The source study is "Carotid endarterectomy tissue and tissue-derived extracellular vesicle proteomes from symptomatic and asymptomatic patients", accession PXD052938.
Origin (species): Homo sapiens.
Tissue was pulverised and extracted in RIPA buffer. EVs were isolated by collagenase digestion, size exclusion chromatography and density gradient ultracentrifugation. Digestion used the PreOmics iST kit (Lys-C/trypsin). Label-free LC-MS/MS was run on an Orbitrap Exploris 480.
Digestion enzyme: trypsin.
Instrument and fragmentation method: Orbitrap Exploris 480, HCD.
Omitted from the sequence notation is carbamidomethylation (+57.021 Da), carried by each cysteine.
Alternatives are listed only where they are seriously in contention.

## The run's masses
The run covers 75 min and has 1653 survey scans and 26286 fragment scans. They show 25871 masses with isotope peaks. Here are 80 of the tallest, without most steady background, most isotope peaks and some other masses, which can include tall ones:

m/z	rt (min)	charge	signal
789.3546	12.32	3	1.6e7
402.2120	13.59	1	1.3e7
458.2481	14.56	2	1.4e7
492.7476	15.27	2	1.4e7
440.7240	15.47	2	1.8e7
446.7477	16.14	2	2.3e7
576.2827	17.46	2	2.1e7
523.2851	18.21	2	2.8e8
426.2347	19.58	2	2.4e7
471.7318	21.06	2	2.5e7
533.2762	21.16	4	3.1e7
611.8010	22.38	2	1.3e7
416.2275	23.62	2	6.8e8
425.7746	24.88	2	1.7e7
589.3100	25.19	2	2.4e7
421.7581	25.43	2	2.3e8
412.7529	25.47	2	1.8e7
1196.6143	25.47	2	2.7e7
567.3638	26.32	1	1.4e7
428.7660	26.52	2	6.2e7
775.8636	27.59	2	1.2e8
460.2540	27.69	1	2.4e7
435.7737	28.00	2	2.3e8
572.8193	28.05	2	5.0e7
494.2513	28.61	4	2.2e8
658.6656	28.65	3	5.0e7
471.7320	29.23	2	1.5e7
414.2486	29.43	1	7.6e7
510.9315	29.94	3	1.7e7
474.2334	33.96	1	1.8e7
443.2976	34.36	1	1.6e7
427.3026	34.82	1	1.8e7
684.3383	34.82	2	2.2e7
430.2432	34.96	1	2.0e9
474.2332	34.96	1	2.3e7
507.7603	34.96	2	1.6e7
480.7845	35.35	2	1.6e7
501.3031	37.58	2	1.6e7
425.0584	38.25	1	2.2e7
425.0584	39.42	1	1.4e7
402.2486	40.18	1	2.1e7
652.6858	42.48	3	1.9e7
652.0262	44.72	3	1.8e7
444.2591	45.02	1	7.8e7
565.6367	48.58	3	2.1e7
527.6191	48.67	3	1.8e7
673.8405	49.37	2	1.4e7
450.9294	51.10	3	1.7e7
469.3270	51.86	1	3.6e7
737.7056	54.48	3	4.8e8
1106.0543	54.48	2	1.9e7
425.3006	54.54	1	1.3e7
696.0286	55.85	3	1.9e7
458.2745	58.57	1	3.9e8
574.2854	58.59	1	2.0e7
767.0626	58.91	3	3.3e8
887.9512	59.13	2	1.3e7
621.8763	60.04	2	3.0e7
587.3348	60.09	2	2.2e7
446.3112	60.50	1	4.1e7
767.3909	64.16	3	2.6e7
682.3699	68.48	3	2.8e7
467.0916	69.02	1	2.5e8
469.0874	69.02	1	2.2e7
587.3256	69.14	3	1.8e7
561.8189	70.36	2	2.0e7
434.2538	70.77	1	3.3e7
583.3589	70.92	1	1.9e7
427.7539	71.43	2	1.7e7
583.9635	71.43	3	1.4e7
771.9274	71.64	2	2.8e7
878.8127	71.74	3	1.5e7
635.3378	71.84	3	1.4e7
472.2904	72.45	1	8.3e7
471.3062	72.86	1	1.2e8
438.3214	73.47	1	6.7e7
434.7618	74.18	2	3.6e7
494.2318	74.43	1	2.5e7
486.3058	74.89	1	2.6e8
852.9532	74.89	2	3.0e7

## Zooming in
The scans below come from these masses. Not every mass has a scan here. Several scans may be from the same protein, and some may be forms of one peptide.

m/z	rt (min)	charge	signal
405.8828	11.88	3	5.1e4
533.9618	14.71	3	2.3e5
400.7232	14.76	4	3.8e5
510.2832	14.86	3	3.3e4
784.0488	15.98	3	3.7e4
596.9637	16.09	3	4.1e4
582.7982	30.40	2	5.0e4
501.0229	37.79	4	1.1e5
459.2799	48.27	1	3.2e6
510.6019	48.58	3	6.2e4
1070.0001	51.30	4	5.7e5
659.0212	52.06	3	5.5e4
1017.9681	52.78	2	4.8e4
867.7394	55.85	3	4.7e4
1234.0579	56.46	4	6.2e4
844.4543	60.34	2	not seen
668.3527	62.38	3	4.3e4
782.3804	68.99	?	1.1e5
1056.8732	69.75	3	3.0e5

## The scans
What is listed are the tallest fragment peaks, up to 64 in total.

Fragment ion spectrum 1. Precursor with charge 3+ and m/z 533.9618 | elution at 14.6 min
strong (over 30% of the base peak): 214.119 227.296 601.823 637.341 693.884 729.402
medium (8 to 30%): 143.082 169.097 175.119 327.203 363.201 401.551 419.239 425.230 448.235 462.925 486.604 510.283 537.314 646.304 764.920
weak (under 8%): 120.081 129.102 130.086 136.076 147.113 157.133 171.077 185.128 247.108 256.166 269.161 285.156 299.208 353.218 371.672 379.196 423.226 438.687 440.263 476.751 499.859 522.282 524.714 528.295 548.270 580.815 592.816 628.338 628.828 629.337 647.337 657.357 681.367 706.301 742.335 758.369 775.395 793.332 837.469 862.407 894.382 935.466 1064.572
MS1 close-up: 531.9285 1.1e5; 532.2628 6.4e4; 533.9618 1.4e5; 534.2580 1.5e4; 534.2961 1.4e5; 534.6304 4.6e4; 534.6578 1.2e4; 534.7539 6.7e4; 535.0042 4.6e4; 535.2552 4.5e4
Interpreted peaks: 143.082 b2; 157.133 AL-CO internal; 169.097 PA internal; 175.119 y1; 185.128 AL internal; 214.119 b3; 256.166 AAL internal; 269.161 y5++; 299.208 a4; 327.203 b4; 363.201 PPPA internal; 379.196 SPPP internal; 419.239 y8++; 440.263 y4; 462.925 y13+++; 476.751 y9++; 486.604 y14+++; 510.283 y15+++; 537.314 y5; 580.815 b12++; 592.816 y11-H2O++; 601.823 y11++; 628.338 y12-H2O++; 628.828 y12-NH3++; 629.337 b13++; 637.341 y12++; 681.367 y7; 693.884 y13++; 729.402 y14++; 764.920 y15++; 837.469 y8; 935.466 y9-NH3
Assignment: AAALAHLDRGSPPPAR
Match confidence: high, 99%
Other candidates: none in contention
From: Amine oxidase [copper-containing] 3 (AOC3, Q16853) (or a close relative)

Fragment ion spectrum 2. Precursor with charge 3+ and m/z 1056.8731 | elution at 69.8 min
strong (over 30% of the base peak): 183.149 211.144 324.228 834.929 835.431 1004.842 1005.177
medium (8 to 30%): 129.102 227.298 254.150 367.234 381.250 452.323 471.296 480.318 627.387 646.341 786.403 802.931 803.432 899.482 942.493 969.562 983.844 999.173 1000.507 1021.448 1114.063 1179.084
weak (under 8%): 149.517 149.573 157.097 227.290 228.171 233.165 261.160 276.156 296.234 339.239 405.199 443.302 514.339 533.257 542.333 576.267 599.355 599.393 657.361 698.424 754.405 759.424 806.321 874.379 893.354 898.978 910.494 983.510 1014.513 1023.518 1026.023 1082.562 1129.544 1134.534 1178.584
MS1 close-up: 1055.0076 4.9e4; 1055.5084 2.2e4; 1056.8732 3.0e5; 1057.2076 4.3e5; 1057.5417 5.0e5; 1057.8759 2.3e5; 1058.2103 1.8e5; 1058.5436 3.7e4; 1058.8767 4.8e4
Interpreted peaks: 129.102 a2; 157.097 b2; 254.150 b3; 276.156 y2; 324.228 PII internal; 339.239 a4; 367.234 b4; 405.199 y3; 452.323 a5; 471.296 PIIF internal; 480.318 b5; 533.257 y4; 542.333 PIIFA internal; 599.393 a6; 627.387 b6; 646.341 y5; 657.361 PIIFAD internal; 698.424 b7; 754.405 y14-CH4SO++; 759.424 y6; 786.403 y14++; 802.931 y15-CH4SO++; 803.432 y15-CH4SO++ M+1; 834.929 y15++; 835.431 y15++ M+1; 898.978 y16++; 899.482 y16++ M+1; 942.493 b9; 969.562 y8; 1004.842 y27+++; 1005.177 y27+++ M+1; 1114.063 y20++; 1178.584 y21++; 1179.084 y21++ M+1
Assignment: GVPIIFADELDDSKPPPSSSM[+15.9949]PLILQEEK
Match confidence: high, 99%
Other candidates: none in contention
From: Dystroglycan 1 (DAG1, Q14118)

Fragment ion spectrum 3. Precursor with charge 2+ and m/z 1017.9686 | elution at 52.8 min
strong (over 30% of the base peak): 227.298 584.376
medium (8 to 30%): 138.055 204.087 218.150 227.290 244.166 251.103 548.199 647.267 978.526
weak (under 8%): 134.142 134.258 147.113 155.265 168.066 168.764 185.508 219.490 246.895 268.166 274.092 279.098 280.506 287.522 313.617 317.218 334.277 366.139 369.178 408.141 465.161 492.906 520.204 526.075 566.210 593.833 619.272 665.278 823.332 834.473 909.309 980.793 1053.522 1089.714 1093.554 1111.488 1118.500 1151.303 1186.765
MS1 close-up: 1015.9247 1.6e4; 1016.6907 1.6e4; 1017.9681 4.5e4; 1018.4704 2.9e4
Interpreted peaks: 147.113 y1; 218.150 y2; 251.103 a2; 268.166 PGL internal; 279.098 b2; 317.218 y3; 408.141 b3; 465.161 b4; 548.199 b5-H2O; 566.210 b5; 584.376 y6; 647.267 b6-H2O; 665.278 b6; 834.473 y8; 978.526 y10; 1093.554 y11
Assignment: DYEGTVYNDGSSYPGLVAK
Match confidence: high, 99%
Other candidates: none in contention
From: Hephaestin (HEPH, Q9BQS7)

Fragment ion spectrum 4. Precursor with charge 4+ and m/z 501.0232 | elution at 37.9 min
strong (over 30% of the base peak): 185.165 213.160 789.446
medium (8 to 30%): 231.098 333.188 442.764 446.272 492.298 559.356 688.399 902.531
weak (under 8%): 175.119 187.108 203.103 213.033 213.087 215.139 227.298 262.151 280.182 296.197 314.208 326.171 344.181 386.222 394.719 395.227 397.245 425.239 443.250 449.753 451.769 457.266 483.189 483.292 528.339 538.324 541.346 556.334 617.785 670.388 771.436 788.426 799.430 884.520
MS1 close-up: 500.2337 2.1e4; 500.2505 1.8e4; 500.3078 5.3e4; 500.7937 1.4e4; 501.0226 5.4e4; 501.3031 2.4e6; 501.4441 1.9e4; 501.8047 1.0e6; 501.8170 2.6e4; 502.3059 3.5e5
Interpreted peaks: 175.119 y1; 541.346 y5; 617.785 b10++
Assignment: M[+15.9949]HLEEDRHLGILGPVIR
Match confidence: low, 55%
Other candidates: SGNVLEEAKTWLNIALSR (very low, 10%)
From: Hephaestin (HEPH, Q9BQS7), if the peptide is right
Likely co-fragmented peptide: VLTEIIASR, charge 2, m/z 501.30; its peaks: 213.160 b2; 262.151 y2; 314.208 b3; 333.188 y3; 443.250 b4; 446.272 y4; 556.334 b5; 559.356 y5; 688.399 y6; 789.446 y7; 902.531 y8

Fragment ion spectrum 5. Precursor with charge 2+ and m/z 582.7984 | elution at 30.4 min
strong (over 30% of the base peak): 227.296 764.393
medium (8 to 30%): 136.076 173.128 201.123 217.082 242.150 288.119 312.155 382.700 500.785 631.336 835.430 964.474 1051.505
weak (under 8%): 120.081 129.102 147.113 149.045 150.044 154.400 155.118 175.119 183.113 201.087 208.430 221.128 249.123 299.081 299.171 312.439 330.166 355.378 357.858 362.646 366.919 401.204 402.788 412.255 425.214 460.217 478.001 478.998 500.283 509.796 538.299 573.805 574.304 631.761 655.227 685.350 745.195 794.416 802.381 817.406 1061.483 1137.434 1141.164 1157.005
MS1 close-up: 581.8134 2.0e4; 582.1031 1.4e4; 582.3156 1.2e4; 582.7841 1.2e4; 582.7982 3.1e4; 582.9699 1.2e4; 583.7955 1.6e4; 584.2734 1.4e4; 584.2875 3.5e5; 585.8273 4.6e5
Interpreted peaks: 136.076 immonium Y; 173.128 a2; 175.119 y1; 183.113 b2-H2O; 201.087 EA internal; 201.123 b2; 217.082 SE internal; 288.119 SEA internal; 312.155 b3-H2O; 330.166 b3; 382.700 y6++; 401.204 b4; 425.214 y3; 538.299 y4; 764.393 y6; 835.430 y7; 964.474 y8; 1051.505 y9
Assignment: LSEAPELYSR
Match confidence: high, 99%
Other candidates: none in contention
From: Mas-related G-protein coupled receptor member F (MRGPRF, Q96AM1)

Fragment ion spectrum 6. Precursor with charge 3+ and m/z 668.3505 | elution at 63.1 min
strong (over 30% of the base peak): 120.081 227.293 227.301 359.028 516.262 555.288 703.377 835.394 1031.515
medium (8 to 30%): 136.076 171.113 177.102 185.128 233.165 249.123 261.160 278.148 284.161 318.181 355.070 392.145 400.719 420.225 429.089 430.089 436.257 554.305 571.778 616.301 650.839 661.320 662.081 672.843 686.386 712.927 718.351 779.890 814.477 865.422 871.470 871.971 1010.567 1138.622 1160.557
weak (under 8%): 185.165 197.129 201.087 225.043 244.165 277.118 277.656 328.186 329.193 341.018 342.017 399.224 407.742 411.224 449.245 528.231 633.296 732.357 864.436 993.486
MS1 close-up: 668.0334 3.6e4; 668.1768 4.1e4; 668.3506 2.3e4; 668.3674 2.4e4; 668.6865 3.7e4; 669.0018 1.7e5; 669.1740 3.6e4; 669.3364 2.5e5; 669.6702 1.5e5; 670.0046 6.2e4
Interpreted peaks: 120.081 immonium F; 136.076 immonium Y; 278.148 y5++; 284.161 b3; 329.193 y3; 420.225 PPGPA internal; 436.257 PPLQ internal; 555.288 y5; 650.839 y11++; 703.377 b8; 718.351 y6; 865.422 y7; 993.486 y8; 1010.567 b11; 1138.622 b12
Assignment: SPVPPGPAPPLQFYPQ[+0.9840]GPR
Match confidence: fairly high, 90%
Other candidates: none in contention
From: Amine oxidase [copper-containing] 3 (AOC3, Q16853)

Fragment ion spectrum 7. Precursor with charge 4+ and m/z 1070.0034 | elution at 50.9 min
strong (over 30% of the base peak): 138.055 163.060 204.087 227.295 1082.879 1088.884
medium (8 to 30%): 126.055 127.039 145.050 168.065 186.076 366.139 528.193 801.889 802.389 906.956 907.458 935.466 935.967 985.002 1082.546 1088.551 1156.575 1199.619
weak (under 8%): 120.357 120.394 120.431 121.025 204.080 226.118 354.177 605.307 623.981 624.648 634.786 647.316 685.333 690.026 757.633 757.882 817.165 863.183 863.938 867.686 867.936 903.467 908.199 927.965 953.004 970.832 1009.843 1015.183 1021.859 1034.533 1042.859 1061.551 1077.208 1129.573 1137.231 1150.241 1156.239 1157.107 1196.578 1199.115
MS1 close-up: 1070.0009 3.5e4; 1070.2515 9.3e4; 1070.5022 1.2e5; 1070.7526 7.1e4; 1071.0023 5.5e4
Interpreted peaks: 138.055 HexNAc fragment; 168.065 HexNAc-2H2O; 186.076 HexNAc-H2O; 204.087 HexNAc; 226.118 b2; 354.177 b3; 366.139 HexHexNAc; 528.193 Hex2HexNAc; 623.981 y16+++; 647.316 b6-NH3; 690.026 y18+++; 801.889 y13++; 802.389 y13++ M+1; 903.467 y16-CH4SO++; 906.956 y15++; 907.458 y15++ M+1; 935.466 y16++; 935.967 y16++ M+1; 953.004 y17-CH4SO++; 985.002 y17++; 1034.533 y18++; 1088.551 Y1+++; 1156.239 Y2+++; 1156.575 Y2+++ M+1; 1199.115 y21++; 1199.619 y21++ M+1
Assignment: QPQPNVSELVVGPLPHPSYM[+15.9949]RDVTVER, glycosylated (about 1216 Da of glycan, composition uncertain)
Match confidence: fairly high, 90%
Other candidates: none in contention
From: Amine oxidase [copper-containing] 3 (AOC3, Q16853) (or a close relative)

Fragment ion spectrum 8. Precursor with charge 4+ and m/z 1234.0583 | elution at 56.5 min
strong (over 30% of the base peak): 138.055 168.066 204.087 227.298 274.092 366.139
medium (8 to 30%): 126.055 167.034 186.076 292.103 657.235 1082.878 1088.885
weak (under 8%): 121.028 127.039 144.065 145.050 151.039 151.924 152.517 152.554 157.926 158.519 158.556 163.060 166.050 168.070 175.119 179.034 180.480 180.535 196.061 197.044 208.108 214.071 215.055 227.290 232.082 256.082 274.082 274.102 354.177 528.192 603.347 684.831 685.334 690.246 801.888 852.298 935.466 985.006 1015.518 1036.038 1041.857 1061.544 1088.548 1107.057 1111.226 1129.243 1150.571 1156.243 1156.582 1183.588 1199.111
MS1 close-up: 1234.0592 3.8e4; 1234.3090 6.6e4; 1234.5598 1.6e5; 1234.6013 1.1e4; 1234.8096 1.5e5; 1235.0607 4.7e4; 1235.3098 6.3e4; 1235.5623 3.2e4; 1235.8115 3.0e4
Interpreted peaks: 138.055 HexNAc fragment; 144.065 HexNAc fragment; 168.066 HexNAc-2H2O; 175.119 y1; 186.076 HexNAc-H2O; 204.087 HexNAc; 208.108 b2-H2O; 274.092 NeuAc-H2O; 292.103 NeuAc; 354.177 b3; 366.139 HexHexNAc; 528.192 Hex2HexNAc; 603.347 y5; 657.235 HexHexNAcNeuAc; 684.831 y11++; 685.334 y11++ M+1; 801.888 y13++; 935.466 y16++; 985.006 y17++; 1088.548 Y1+++; 1088.885 Y1+++ M+1; 1156.243 Y2+++; 1156.582 Y2+++ M+1; 1199.111 y21++
Assignment: QPQPN[+1872.6505]VSELVVGPLPHPSYM[+15.9949]RDVTVER
Match confidence: fairly high, 90%
Other candidates: none in contention
From: Amine oxidase [copper-containing] 3 (AOC3, Q16853) (or a close relative)

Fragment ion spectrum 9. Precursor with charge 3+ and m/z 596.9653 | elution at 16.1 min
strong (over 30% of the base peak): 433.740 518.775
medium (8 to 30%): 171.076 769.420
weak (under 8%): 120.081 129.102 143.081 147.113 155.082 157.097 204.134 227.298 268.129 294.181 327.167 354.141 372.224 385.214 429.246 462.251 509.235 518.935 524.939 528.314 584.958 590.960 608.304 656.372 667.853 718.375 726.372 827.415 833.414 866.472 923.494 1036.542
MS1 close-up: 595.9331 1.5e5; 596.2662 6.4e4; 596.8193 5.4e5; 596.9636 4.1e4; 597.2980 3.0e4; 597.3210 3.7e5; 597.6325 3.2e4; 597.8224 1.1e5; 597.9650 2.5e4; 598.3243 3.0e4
Interpreted peaks: 120.081 immonium F; 129.102 y1-H2O; 147.113 y1; 294.181 y2; 354.141 b3; 524.939 y14+++; 590.960 precursor-H2O+++; 667.853 y12++; 718.375 y13++; 726.372 y6; 827.415 y7
Assignment: SEHTLGTVHTHSAHFK
Match confidence: fairly high, 90%
Other candidates: none in contention
From: Amine oxidase [copper-containing] 3 (AOC3, Q16853)

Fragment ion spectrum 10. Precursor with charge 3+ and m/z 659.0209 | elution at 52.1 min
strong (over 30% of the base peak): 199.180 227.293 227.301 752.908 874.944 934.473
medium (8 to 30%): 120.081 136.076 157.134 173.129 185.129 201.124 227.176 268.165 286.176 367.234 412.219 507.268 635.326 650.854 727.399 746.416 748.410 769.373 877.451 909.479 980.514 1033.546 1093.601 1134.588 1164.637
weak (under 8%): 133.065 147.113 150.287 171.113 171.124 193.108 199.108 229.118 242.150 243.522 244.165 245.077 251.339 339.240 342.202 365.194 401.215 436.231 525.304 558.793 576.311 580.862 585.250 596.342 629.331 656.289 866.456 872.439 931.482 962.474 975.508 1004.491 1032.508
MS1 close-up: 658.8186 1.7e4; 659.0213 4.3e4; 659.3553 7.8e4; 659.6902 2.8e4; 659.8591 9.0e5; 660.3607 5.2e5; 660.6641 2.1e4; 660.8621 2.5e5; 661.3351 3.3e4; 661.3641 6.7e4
Interpreted peaks: 136.076 immonium Y; 147.113 y1; 199.180 a2; 227.176 b2; 342.202 b3; 365.194 y7-NH3++; 412.219 PTAAA internal; 525.304 PTAAAI internal; 576.311 y5; 746.416 y7; 752.908 y15++; 874.944 y17++; 909.479 y8; 931.482 y18++; 980.514 y9; 1093.601 y10; 1164.637 y11
Assignment: IIN[+0.9840]EPTAAAIAYGLDRTGK
Match confidence: high, 99%
Other candidates: none in contention
From: Heat shock 70 kDa protein 1A (HSPA1A, P0DMV8)

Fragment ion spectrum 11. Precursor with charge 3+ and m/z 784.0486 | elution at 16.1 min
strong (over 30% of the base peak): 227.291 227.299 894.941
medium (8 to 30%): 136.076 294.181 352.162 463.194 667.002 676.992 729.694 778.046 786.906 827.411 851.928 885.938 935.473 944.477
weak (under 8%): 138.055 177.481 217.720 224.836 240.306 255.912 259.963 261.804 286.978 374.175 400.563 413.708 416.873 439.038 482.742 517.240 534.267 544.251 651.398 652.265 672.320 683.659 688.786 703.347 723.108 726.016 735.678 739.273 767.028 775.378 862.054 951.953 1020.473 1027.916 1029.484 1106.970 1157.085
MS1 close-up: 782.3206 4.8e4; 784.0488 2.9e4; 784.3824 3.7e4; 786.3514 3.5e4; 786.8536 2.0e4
Interpreted peaks: 136.076 immonium Y; 294.181 y2; 463.194 b4; 482.742 y8++; 544.251 b5-H2O; 729.694 y20+++; 778.046 precursor-H2O+++; 786.906 y14++; 827.411 y7; 885.938 y16-H2O++; 894.941 y16++; 935.473 y17-H2O++; 944.477 y17++; 1020.473 b19-NH3++
Assignment: YGNQVSEHTLGTVHTHSAHFK
Match confidence: fairly high, 90%
Other candidates: none in contention
From: Amine oxidase [copper-containing] 3 (AOC3, Q16853)

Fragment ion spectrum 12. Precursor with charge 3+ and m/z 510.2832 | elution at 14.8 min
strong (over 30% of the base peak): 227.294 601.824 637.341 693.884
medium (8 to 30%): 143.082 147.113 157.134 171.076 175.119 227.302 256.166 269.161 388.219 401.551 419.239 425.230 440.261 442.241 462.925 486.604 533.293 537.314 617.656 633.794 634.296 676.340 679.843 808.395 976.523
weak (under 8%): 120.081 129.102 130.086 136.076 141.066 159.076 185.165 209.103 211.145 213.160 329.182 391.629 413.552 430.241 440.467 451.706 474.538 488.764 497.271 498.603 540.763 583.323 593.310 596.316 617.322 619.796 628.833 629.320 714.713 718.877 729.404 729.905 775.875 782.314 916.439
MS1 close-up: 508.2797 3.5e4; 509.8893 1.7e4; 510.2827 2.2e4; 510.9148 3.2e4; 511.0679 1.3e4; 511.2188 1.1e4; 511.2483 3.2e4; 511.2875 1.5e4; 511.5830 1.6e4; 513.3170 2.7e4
Compared with scan 1, the neutral mass is about 71.04 Da lighter. Recurring here: scan 1's y5++, y8++, y11++, y12++, y13++, y13+++, y14++ and y14+++. Shifted by that mass: scan 1's b4 to 256.166 (b3 here).
Interpreted peaks: 143.082 b2; 175.119 y1; 256.166 b3; 269.161 y5++; 419.239 y8++; 425.230 y12+++; 440.261 y4; 442.241 LDRG internal; 462.925 y13+++; 486.604 y14+++; 533.293 y10++; 537.314 y5; 593.310 y11-NH3++; 601.824 y11++; 628.833 y12-NH3++; 637.341 y12++; 693.884 y13++; 729.404 y14++; 729.905 y14++ M+1
Assignment: AALAHLDRGSPPPAR
Match confidence: high, 99%
Other candidates: none in contention
From: Amine oxidase [copper-containing] 3 (AOC3, Q16853) (or a close relative)

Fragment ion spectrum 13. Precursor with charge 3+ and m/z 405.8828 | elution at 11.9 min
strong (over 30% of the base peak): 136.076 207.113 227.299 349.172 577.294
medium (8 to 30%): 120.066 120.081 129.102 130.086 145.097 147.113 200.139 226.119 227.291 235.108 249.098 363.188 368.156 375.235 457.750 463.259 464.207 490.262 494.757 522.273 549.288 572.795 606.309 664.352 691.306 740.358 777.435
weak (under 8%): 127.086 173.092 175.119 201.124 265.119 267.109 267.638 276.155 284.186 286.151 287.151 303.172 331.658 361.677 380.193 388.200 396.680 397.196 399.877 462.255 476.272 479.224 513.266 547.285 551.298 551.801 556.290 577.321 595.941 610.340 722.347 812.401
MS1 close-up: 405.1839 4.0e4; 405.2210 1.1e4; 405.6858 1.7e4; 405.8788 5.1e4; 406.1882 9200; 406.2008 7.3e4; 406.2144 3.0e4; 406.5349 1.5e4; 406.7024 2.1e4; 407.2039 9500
Interpreted peaks: 129.102 y1-H2O; 130.086 y1-NH3; 147.113 y1; 200.139 a2; 349.172 y3; 399.877 precursor-H2O+++; 462.255 y4; 494.757 y9++; 549.288 y5; 551.298 y10++; 551.801 y10++ M+1; 606.309 y6
Assignment: NLREPGSISDK
Match confidence: high, 99%
Other candidates: none in contention
From: Hephaestin (HEPH, Q9BQS7)

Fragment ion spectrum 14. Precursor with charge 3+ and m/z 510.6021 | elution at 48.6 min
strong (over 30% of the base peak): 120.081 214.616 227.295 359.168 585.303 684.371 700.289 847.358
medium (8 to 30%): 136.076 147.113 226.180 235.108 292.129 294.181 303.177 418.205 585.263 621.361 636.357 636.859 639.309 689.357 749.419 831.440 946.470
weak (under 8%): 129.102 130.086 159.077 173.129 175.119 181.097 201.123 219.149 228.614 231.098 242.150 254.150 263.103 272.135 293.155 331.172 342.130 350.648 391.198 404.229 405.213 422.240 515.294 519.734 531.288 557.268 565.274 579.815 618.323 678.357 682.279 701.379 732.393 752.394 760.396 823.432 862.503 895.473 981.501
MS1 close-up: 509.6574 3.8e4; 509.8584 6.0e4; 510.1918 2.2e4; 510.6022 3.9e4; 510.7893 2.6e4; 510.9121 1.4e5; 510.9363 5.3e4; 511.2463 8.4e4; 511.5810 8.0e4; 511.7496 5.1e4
Interpreted peaks: 175.119 y1; 231.098 a2; 303.177 y3; 418.205 y4; 515.294 y10++; 531.288 y5; 579.815 y11++; 618.323 y6; 636.357 y12++; 636.859 y12++ M+1; 639.309 b5-H2O; 689.357 y7; 752.394 b6-H2O; 760.396 y8; 823.432 b7-H2O; 981.501 b9-H2O
Assignment: EELERLAASLDGAR
Match confidence: fairly high, 90%
Other candidates: none in contention
From: Laminin subunit alpha-5 (LAMA5, O15230)

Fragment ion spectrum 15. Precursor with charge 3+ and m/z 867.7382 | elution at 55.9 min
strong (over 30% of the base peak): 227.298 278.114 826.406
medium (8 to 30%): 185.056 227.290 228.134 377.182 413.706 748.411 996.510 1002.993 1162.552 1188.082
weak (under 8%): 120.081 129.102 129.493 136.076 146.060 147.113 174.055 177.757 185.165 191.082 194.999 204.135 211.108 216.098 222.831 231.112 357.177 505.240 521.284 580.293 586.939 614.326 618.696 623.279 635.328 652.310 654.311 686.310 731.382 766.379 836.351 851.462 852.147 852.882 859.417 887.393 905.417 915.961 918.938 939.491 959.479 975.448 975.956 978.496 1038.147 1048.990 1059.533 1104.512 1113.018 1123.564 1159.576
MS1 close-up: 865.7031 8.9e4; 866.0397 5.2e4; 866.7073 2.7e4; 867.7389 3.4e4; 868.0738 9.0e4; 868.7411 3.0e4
Interpreted peaks: 120.081 immonium F; 129.102 y1-H2O; 136.076 immonium Y; 147.113 y1; 204.135 y2; 278.114 b2; 377.182 b3; 413.706 y8++; 505.240 b4; 580.293 y11++; 614.326 y6; 623.279 PDSSHV internal; 652.310 b5; 826.406 y8; 836.351 b7-NH3; 939.491 y9; 975.448 y18++; 975.956 y18++ M+1; 978.496 y10-H2O; 996.510 y10; 1048.990 y19++; 1104.512 y20-NH3++; 1113.018 y20++; 1159.576 y11; 1162.552 y21++
Assignment: SW[+3.9949]VQFNSNSQLM[+15.9949]YGLPDSSHVGK
Match confidence: fairly high, 90%
Other candidates: none in contention
From: Dystroglycan 1 (DAG1, Q14118)

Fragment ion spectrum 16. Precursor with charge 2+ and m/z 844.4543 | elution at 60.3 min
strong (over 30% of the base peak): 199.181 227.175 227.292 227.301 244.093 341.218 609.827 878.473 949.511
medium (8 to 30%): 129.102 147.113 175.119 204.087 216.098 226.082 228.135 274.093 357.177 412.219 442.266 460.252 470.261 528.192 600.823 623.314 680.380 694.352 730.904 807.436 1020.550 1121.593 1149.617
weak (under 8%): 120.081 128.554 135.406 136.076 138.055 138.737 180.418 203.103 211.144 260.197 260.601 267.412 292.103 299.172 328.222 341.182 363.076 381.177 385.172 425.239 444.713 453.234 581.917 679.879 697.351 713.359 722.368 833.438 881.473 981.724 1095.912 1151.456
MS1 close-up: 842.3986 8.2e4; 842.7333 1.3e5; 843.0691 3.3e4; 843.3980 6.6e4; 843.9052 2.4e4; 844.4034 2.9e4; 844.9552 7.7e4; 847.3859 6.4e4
Interpreted peaks: 136.076 immonium Y; 175.119 y1; 199.181 a2; 216.098 NE-CO internal; 226.082 NE-H2O internal; 227.175 b2; 228.135 IN internal; 244.093 NE internal; 341.182 PTAA internal; 341.218 b3; 357.177 INE internal; 412.219 PTAAA internal; 442.266 a4; 453.234 b4-NH3; 460.252 y4; 470.261 b4; 600.823 y12-H2O++; 609.827 y12++; 623.314 y5; 694.352 y6; 722.368 b7-NH3; 807.436 y7; 878.473 y8; 881.473 b9; 949.511 y9; 1020.550 y10; 1121.593 y11
Assignment: IINEPTAAAIAYGLDR
Match confidence: high, 99%
Other candidates: none in contention
From: Heat shock 70 kDa protein 1A (HSPA1A, P0DMV8) (or a close relative)

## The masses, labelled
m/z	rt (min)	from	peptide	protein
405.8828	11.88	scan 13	NLREPGSISDK	HEPH
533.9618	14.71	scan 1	AAALAHLDRGSPPPAR	AOC3 (or a close relative)
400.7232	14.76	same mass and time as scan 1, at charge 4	AAALAHLDRGSPPPAR	AOC3 (or a close relative)
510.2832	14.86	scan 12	AALAHLDRGSPPPAR	AOC3 (or a close relative)
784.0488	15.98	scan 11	YGNQVSEHTLGTVHTHSAHFK	AOC3
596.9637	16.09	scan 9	SEHTLGTVHTHSAHFK	AOC3
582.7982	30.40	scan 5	LSEAPELYSR	MRGPRF
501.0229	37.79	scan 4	M[+15.9949]HLEEDRHLGILGPVIR (uncertain)	HEPH, if the peptide is right
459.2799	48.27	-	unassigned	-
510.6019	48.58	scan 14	EELERLAASLDGAR	LAMA5
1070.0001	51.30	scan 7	QPQPNVSELVVGPLPHPSYM[+15.9949]RDVTVER, glycosylated (about 1216 Da of glycan, composition uncertain)	AOC3 (or a close relative)
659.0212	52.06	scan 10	IIN[+0.9840]EPTAAAIAYGLDRTGK	HSPA1A
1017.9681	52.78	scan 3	DYEGTVYNDGSSYPGLVAK	HEPH
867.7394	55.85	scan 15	SW[+3.9949]VQFNSNSQLM[+15.9949]YGLPDSSHVGK	DAG1
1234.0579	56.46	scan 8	QPQPN[+1872.6505]VSELVVGPLPHPSYM[+15.9949]RDVTVER	AOC3 (or a close relative)
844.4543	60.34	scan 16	IINEPTAAAIAYGLDR	HSPA1A (or a close relative)
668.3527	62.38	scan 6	SPVPPGPAPPLQFYPQ[+0.9840]GPR	AOC3
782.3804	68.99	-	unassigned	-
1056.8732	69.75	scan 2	GVPIIFADELDDSKPPPSSSM[+15.9949]PLILQEEK	DAG1

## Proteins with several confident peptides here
- Scans 1, 6, 7, 8, 9, 11 and 12: 6 peptides of Amine oxidase [copper-containing] 3 (AOC3, Q16853). These scans cover residues 107-122, 133-159, 304-322 and 507-527 of its 763 residues. 3 of the peptides could also come from a close relative.
- Scans 2 and 15: 2 peptides of Dystroglycan 1 (DAG1, Q14118). These scans cover residues 550-572 and 795-823 of its 895 residues.
- Scans 3 and 13: 2 peptides of Hephaestin (HEPH, Q9BQS7). These scans cover residues 405-415 and 492-510 of its 1158 residues. Scan 4 may belong here too.
- Scans 10 and 16: 2 peptides of Heat shock 70 kDa protein 1A (HSPA1A, P0DMV8). These scans cover residues 172-190 of its 641 residues. 1 of the peptides could also come from a close relative.